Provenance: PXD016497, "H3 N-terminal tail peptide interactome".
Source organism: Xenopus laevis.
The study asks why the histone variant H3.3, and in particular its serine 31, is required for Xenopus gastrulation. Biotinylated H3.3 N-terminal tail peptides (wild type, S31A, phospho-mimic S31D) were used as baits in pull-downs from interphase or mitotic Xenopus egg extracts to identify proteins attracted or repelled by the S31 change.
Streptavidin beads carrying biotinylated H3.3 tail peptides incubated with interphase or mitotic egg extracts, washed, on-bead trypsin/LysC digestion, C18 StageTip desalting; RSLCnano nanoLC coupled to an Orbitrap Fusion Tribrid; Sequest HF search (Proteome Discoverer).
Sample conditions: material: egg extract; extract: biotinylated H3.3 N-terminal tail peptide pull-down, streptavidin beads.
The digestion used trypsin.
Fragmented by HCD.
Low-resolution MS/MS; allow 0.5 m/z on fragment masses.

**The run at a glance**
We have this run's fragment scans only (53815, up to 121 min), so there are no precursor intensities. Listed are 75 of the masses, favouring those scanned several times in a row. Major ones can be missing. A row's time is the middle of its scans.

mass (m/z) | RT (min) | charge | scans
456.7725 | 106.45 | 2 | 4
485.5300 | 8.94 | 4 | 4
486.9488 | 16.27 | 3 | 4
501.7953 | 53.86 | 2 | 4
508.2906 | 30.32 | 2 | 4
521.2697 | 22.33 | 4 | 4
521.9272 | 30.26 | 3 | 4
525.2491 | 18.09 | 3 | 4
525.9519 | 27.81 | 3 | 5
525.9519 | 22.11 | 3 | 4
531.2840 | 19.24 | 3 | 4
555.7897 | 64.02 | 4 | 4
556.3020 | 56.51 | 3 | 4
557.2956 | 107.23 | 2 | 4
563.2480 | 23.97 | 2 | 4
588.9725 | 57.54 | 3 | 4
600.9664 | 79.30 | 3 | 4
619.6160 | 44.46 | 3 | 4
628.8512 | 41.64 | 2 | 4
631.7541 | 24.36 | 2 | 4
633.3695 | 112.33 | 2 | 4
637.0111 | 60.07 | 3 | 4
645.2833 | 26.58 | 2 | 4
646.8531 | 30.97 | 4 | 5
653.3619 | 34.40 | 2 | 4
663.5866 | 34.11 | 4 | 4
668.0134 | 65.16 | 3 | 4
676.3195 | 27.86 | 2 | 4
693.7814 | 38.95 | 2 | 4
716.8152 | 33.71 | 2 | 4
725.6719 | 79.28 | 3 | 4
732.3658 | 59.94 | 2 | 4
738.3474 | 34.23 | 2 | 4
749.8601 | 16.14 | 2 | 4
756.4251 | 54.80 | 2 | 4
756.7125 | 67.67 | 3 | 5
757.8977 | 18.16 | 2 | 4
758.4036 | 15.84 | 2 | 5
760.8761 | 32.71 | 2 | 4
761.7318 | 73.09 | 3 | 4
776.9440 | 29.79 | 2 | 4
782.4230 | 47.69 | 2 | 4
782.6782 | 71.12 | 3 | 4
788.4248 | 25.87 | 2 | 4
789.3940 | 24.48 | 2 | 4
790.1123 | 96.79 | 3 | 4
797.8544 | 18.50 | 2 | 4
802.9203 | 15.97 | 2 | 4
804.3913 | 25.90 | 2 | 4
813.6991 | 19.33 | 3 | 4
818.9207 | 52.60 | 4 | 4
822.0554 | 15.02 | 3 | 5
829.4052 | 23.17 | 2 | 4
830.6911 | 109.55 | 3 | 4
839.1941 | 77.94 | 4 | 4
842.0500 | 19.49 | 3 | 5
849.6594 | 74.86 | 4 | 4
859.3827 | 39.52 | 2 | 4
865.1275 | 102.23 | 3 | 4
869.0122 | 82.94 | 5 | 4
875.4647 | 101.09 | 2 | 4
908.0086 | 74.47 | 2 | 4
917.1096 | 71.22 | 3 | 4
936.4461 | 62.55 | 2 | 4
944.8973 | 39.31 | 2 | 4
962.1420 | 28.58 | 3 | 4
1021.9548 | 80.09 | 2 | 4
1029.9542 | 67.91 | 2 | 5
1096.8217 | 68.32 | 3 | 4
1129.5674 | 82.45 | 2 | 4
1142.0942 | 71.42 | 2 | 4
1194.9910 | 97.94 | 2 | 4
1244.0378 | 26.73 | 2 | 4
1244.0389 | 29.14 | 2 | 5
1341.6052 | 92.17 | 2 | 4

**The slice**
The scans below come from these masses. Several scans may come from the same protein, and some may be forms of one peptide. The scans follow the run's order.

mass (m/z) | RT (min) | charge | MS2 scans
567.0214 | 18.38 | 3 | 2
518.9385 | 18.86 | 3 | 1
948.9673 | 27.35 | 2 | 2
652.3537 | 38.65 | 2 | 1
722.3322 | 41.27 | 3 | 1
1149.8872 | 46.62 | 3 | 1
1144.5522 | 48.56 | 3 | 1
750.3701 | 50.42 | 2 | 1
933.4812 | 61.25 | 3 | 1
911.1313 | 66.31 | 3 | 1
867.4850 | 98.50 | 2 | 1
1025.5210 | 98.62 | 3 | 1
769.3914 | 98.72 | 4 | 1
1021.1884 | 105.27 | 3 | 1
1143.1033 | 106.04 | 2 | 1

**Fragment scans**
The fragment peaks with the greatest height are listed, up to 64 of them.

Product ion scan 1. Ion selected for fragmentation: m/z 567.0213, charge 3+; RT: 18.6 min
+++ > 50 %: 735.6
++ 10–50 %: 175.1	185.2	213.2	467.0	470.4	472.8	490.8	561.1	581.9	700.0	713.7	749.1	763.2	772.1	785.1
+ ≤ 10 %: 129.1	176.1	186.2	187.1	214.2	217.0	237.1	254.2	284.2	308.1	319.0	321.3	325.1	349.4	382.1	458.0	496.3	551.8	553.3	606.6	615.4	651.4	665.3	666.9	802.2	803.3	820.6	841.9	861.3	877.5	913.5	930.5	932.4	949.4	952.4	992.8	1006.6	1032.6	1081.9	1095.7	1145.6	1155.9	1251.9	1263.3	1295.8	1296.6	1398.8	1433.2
Proposed sequence: LVAPRPVSGPVRPVVR, 99%
Fragment matches: 175.1: y1, 185.2: a2, 187.1: y3++, 213.2: b2, 284.2: b3, 467.0: y13-H2O+++ or y13-NH3+++, 470.4: y4, 472.8: y13+++, 561.1: precursor-H2O+++, 581.9: y11++, 615.4: b12++, 713.7: b14++, 763.2: b15++, 820.6: b8, 877.5: b9

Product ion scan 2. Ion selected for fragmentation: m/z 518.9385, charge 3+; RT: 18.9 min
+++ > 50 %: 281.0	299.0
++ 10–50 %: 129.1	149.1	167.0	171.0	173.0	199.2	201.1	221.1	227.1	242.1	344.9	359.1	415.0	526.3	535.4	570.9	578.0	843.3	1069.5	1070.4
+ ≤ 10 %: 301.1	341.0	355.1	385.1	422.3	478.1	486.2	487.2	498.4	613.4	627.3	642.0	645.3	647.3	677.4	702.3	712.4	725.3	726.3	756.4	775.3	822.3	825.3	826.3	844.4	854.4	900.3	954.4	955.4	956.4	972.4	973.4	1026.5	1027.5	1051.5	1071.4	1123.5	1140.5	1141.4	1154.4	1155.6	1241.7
Proposed sequence: ILSTAPESELEHTK, 70%; alternatively ILSTAPESEIEHTK, 25%
Leucine and isoleucine cannot be told apart here.
Fragment matches (best match): 129.1: y1-H2O, 199.2: a2, 227.1: b2, 385.1: y3, 415.0: b4 or y11+++, 422.3: y7++, 486.2: b5, 526.3: y9-H2O++, 535.4: y9++, 570.9: y10++, 627.3: y5, 645.3: b12-H2O++, 756.4: y6, 825.3: y7-H2O, 843.3: y7, 844.4: y7 iso1, 954.4: y8-H2O, 955.4: y8-NH3, 956.4: y8-NH3 iso1, 972.4: y8, 973.4: y8 iso1, 1051.5: y9-H2O, 1069.5: y9, 1070.4: y9 iso1, 1140.5: y10, 1141.4: y10 iso1, 1241.7: y11

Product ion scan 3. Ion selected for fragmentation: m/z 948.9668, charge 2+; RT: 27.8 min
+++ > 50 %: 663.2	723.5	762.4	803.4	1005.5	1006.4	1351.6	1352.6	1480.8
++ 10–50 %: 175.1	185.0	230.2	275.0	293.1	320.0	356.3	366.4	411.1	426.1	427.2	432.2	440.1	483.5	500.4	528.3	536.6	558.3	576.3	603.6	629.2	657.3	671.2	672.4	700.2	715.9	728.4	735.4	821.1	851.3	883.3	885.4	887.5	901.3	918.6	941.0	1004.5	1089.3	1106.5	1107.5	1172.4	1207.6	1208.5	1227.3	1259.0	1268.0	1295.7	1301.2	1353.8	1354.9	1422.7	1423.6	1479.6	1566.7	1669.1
Proposed sequence: SAATSGAGSTTSGVVSGSLGSR, 99%
Fragment matches: 175.1: y1, 230.2: b3, 432.2: y4, 528.3: b7-H2O, 558.3: y6-H2O, 576.3: y6, 663.2: y7, 762.4: y8, 918.6: y10, 1005.5: y11, 1106.5: y12, 1107.5: y12 iso1, 1207.6: y13, 1351.6: y15, 1422.7: y16, 1479.6: y17, 1566.7: y18

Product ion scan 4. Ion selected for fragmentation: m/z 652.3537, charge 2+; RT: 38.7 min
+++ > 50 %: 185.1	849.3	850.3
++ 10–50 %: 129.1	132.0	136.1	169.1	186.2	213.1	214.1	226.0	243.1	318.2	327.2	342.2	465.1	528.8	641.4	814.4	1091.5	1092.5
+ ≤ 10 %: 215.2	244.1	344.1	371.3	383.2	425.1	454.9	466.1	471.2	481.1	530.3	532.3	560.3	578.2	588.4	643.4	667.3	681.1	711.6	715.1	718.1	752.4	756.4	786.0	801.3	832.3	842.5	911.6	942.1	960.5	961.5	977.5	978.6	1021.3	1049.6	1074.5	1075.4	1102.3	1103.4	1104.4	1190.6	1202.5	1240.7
Proposed sequence: IVNQPSSLFGNK, 99%
Fragment matches: 129.1: y1-H2O, 185.1: a2, 213.1: b2, 243.1: y2-H2O, 318.2: y3, 327.2: b3, 425.1: y8++, 465.1: y4, 560.3: y5-H2O, 578.2: y5, 643.4: precursor-H2O++, 752.4: y7, 832.3: y8-NH3, 849.3: y8, 850.3: y8 iso1, 960.5: y9-NH3, 977.5: y9, 978.6: y9 iso1, 1074.5: y10-NH3, 1091.5: y10, 1092.5: y10 iso1, 1190.6: y11

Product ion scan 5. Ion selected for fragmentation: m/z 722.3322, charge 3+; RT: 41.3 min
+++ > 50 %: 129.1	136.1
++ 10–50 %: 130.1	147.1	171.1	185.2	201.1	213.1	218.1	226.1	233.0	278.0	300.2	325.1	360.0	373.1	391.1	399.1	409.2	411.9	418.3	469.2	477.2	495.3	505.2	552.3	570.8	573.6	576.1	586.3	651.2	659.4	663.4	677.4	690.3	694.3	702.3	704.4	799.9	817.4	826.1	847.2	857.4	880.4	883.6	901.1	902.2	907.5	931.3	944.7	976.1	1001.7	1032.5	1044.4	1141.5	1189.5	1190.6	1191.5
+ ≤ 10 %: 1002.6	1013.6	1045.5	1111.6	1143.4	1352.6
Proposed sequence: YNSSDEDNVSQVRDFYVK, 99%
Fragment matches: 129.1: y1-H2O, 136.1: imm Y, 147.1: y1, 278.0: b2, 391.1: y3-H2O, 409.2: y3, 799.9: y13++, 857.4: y14++, 901.1: y15++, 944.7: y16++, 1001.7: y17++, 1111.6: b10, 1141.5: y9

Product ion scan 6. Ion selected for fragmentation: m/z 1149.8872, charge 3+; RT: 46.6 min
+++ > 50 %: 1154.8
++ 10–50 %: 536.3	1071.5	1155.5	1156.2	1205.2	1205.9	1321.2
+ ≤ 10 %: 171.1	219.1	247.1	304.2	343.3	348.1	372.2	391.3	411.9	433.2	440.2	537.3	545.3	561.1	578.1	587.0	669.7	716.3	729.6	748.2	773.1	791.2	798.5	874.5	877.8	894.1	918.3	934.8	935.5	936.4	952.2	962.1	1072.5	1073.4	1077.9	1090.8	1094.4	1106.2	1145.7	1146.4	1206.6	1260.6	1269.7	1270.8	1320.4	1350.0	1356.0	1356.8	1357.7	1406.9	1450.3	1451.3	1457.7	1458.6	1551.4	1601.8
Proposed sequence: VFTSDSTATETPPSGTPQGETALTPEENREGIK, 90%
Fragment matches: 219.1: a2, 247.1: b2, 348.1: b3, 536.3: y9++, 587.0: y10++, 716.3: y6, 935.5: y17++, 1071.5: y9, 1072.5: y9 iso1, 1106.2: y21++, 1145.7: y22-H2O++, 1146.4: y22-NH3++, 1154.8: y22++, 1205.2: y23++, 1269.7: y24++, 1320.4: y25++, 1356.8: y12, 1457.7: y13, 1458.6: y13 iso1

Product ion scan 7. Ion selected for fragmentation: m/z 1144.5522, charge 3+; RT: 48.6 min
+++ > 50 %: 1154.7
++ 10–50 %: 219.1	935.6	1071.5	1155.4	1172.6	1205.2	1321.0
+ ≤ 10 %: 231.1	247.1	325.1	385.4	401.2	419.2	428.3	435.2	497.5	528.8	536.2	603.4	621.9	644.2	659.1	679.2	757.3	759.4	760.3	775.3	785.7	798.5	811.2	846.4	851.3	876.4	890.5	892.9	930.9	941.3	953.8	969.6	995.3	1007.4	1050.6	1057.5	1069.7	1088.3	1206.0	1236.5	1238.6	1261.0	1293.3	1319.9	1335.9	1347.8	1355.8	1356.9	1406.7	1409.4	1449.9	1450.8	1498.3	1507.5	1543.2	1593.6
Proposed sequence: VFTADSTATETPPSGTPQGETALTPEENREGIK, 90%
Fragment matches: 219.1: a2, 247.1: b2, 401.2: b4-H2O, 419.2: b4, 428.3: y4-H2O, 536.2: y9++, 775.3: b8-H2O, 876.4: b9-H2O, 1057.5: y20++, 1071.5: y9, 1154.7: y22++, 1172.6: y10, 1205.2: y23++, 1355.8: y26++, 1449.9: y28++, 1507.5: y29++

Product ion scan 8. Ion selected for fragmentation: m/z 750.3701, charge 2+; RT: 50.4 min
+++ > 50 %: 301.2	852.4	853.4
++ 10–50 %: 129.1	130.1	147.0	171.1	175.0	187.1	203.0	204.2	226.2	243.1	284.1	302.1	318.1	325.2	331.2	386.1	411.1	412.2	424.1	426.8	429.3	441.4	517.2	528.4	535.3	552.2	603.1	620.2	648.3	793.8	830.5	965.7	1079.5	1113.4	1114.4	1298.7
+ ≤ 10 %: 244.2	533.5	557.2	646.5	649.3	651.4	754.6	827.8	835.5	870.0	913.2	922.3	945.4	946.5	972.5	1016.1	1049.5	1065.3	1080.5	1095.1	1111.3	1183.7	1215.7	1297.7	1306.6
Proposed sequence: MADCGGLPQVVQPGK, 99%
Fragment matches: 129.1: y1-H2O, 147.0: y1, 175.0: a2, 187.1: y2-NH3, 203.0: b2, 204.2: y2, 284.1: y3-NH3, 301.2: y3, 318.1: b3, 411.1: y4-H2O, 412.2: y4-NH3, 426.8: y8++, 429.3: y4, 517.2: b6-H2O, 528.4: y5, 535.3: b6, 648.3: b7, 835.5: y8-NH3, 852.4: y8, 853.4: y8 iso1, 965.7: y9, 972.5: b10, 1079.5: y11, 1080.5: y11 iso1, 1297.7: y13

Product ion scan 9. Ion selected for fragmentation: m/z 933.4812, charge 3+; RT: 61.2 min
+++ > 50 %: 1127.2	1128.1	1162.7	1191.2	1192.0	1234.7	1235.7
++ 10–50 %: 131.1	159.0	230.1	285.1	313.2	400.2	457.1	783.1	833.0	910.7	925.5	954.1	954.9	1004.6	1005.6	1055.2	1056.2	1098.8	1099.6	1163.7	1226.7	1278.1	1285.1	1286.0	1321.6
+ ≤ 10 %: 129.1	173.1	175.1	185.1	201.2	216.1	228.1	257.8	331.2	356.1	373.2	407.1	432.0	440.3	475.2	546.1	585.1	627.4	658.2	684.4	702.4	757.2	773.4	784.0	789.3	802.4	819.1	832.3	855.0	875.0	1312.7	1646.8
Proposed sequence: SAATSGAGSTTSGVVSGSLGSREINYILR, 99%
Fragment matches: 131.1: a2, 159.0: b2, 175.1: y1, 201.2: y3++, 230.1: b3, 313.2: b4-H2O, 331.2: b4, 400.2: b5-H2O, 457.1: b6-H2O, 475.2: b6, 546.1: b7, 783.1: y14++, 832.3: y15++, 910.7: y17++, 954.1: y18++, 1004.6: y19++ or b23++, 1055.2: y20++, 1098.8: y21++, 1127.2: y22++, 1162.7: y23++, 1191.2: y24++, 1234.7: y25++ or b15, 1285.1: y26++, 1312.7: b28++, 1321.6: b16, 1646.8: y15-NH3

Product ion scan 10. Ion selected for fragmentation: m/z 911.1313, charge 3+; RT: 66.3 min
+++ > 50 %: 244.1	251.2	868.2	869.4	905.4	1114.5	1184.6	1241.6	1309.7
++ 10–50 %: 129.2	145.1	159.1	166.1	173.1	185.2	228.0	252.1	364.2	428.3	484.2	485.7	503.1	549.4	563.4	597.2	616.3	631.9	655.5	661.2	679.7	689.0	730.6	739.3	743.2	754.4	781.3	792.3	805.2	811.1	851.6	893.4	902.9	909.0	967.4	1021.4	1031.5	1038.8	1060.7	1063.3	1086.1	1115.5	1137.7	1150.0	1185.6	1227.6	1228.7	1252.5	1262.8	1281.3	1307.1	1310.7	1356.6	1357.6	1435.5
Proposed sequence: LHIAQDINQDNLELFVNSYNSRK, 99%
Fragment matches: 129.2: y1-H2O, 251.2: b2, 364.2: b3, 484.2: y8++, 563.4: b5, 631.9: b11++, 754.4: y6, 792.3: y13++, 868.2: y7, 967.4: y8, 1114.5: y9, 1115.5: y9 iso1, 1184.6: y20++, 1227.6: y10, 1241.6: y21++, 1309.7: y22++, 1356.6: y11, 1357.6: y11 iso1

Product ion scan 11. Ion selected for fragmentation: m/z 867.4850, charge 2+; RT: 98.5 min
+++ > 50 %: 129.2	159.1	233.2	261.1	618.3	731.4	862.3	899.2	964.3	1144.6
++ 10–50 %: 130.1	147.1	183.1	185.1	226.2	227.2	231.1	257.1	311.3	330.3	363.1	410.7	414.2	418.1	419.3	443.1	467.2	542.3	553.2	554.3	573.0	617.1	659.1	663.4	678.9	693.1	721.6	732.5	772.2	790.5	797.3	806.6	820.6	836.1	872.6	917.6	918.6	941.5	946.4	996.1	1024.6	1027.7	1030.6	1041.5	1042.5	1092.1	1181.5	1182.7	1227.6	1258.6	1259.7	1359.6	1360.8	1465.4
Proposed sequence: IFNTNNLWISLSAIK, 99%
Fragment matches: 147.1: y1, 159.1: imm W, 233.2: a2, 261.1: b2, 418.1: y4, 573.0: y10++, 618.3: y6, 731.4: y7, 917.6: y8, 1030.6: y9, 1144.6: y10, 1258.6: y11, 1359.6: y12, 1360.8: y12 iso1

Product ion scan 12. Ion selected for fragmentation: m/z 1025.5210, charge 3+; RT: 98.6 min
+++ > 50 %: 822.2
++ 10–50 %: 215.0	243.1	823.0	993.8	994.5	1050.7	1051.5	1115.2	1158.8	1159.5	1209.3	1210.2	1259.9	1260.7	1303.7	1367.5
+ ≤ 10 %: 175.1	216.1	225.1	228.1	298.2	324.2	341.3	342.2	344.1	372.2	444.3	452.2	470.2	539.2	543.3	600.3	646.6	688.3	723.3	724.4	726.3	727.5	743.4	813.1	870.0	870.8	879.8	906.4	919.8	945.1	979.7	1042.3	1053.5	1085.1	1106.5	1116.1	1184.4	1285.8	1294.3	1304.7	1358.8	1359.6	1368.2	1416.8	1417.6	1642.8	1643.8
Proposed sequence: ELVQSTTSENPMDPVTFIQTLPSDLRR, 99%
Fragment matches: 175.1: y1, 215.0: a2, 225.1: b2-H2O, 243.1: b2, 342.2: b3, 372.2: y6++, 444.3: y3, 452.2: b4-H2O, 470.2: b4, 539.2: b5-H2O, 543.3: y9++, 726.3: y6-NH3, 743.4: y6, 813.1: y14-H2O++, 822.2: y14++, 879.8: y15++, 993.8: y17++, 1050.7: y18++ or b19-H2O++, 1115.2: y19++, 1158.8: y20++, 1209.3: y21++, 1259.9: y22++, 1294.3: y23-H2O++, 1367.5: y24++, 1416.8: y25++, 1642.8: y14

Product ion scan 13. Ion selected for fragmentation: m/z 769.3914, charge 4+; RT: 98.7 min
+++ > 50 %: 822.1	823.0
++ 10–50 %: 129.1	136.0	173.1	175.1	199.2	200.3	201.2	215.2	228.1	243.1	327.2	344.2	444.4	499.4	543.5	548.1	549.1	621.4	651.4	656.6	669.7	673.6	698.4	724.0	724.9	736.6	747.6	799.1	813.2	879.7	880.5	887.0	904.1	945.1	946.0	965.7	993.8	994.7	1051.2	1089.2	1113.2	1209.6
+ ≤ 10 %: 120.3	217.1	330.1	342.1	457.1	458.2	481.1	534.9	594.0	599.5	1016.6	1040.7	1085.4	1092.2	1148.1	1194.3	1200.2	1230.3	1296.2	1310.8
The same neutral mass as scan 12, at another charge and at about the same time. Shared peaks include scan 12's b3, y1, y3, y9++, y14++, y15++, y17++ and y21++.
Proposed sequence: ELVQSTTSENPMDPVTFIQTLPSDLRR, 99%
Fragment matches: 175.1: y1, 215.2: a2, 243.1: b2, 342.1: b3, 444.4: y3, 543.5: y9++, 594.0: b11++, 673.6: y11++, 724.0: y12++, 813.2: y14-H2O++, 822.1: y14++, 879.7: y15++, 945.1: y16++ or y25+++, 993.8: y17++, 1085.4: y9, 1200.2: y21-H2O++, 1209.6: y21++

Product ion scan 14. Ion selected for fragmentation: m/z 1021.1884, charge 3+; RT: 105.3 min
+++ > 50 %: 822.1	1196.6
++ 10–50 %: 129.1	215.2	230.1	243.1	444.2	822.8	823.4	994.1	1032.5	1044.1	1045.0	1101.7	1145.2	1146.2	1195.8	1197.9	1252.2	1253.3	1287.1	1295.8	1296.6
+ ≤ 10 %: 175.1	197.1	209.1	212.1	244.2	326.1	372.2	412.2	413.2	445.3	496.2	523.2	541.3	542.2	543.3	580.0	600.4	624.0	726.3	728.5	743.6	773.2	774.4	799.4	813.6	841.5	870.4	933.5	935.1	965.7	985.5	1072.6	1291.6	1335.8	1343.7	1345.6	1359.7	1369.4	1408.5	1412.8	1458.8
Proposed sequence: ELTQSITSDTPMDPVTFIQTLPSDLRR, 99%
Fragment matches: 175.1: y1, 215.2: a2, 243.1: b2, 326.1: b3-H2O, 372.2: y6++, 444.2: y3, 445.3: y3 iso1, 543.3: y9++, 726.3: y6-NH3, 743.6: y6, 799.4: b15-H2O++, 822.1: y14++, 870.4: y15-H2O++, 1044.1: y18++ or b19-H2O++, 1101.7: y19++, 1145.2: y20++, 1195.8: y21++, 1252.2: y22++ or b23++, 1287.1: y23-NH3++ or y23-H2O++, 1295.8: y23++, 1345.6: y11, 1359.7: y24++

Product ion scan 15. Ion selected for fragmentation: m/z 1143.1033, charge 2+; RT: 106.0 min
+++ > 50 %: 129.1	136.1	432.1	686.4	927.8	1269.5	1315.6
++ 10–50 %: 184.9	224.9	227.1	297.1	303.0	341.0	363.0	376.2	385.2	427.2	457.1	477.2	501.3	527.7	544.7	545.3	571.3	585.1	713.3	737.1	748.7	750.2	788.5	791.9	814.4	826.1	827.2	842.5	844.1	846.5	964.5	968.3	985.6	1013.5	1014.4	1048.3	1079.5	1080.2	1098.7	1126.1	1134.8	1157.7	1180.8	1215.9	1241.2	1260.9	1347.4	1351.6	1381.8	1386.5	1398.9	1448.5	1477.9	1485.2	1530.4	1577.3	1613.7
Proposed sequence: [Acetyl]-MEELQDVQLTEIKPLLTDK, 99%
Fragment matches: 129.1: y1-H2O, 303.0: b2, 363.0: y3, 432.1: b3, 545.3: b4, 571.3: y5-H2O, 686.4: y6, 788.5: b6, 814.4: y7, 927.8: y8 or y16++, 1157.7: y10, 1381.8: y12-NH3, 1398.9: y12

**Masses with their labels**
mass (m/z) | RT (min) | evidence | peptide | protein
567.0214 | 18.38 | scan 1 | LVAPRPVSGPVRPVVR | rpl13.S
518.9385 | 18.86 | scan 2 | ILSTAPESELEHTK (I or L uncertain) | UTP--glucose-1-phosphate uridylyltransferase (A0A974CVQ8)
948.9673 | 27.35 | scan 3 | SAATSGAGSTTSGVVSGSLGSR | E3 ubiquitin-protein ligase HUWE1 (A0A8J1LIZ5)
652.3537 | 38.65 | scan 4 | IVNQPSSLFGNK | E3 ubiquitin-protein ligase HUWE1 (A0A8J1LIZ5)
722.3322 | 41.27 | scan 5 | YNSSDEDNVSQVRDFYVK | Catalase (A0A974HMY4)
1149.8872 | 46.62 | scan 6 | VFTSDSTATETPPSGTPQGETALTPEENREGIK | E3 ubiquitin-protein ligase HUWE1 (A0A8J1LIZ5)
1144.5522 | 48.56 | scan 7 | VFTADSTATETPPSGTPQGETALTPEENREGIK | a variant or close relative of E3 ubiquitin-protein ligase HUWE1 (A0A8J1LIZ5)
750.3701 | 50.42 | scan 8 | MADCGGLPQVVQPGK | ndrg3
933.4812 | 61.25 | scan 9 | SAATSGAGSTTSGVVSGSLGSREINYILR | E3 ubiquitin-protein ligase HUWE1 (A0A8J1LIZ5)
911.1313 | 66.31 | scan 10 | LHIAQDINQDNLELFVNSYNSRK | ndrg3
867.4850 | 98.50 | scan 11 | IFNTNNLWISLSAIK | UTP--glucose-1-phosphate uridylyltransferase (A0A974CVQ8)
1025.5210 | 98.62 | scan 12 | ELVQSTTSENPMDPVTFIQTLPSDLRR | E3 ubiquitin-protein ligase HUWE1 (A0A8J1LIZ5)
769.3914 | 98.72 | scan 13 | ELVQSTTSENPMDPVTFIQTLPSDLRR | E3 ubiquitin-protein ligase HUWE1 (A0A8J1LIZ5)
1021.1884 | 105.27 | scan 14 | ELTQSITSDTPMDPVTFIQTLPSDLRR | a variant or close relative of E3 ubiquitin-protein ligase HUWE1 (A0A8J1LIZ5)
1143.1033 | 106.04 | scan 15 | [Acetyl]-MEELQDVQLTEIKPLLTDK | ndrg3

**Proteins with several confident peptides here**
- Scans 2 and 11: 2 peptides of UTP--glucose-1-phosphate uridylyltransferase (XELAEV_18026509mg, A0A974CVQ8). These scans cover residues 39-52 and 326-340 of its 508 residues.
- Scans 3, 4, 6, 7, 9, 12, 13 and 14: 7 peptides of E3 ubiquitin-protein ligase HUWE1 (LOC108704466, A0A8J1LIZ5) or of its close relatives.
- Scans 8, 10 and 15: 3 peptides of Protein NDRG3 (ndrg3, Q6GQL1). These scans cover residues 1-19, 211-233 and 287-301 of its 375 residues.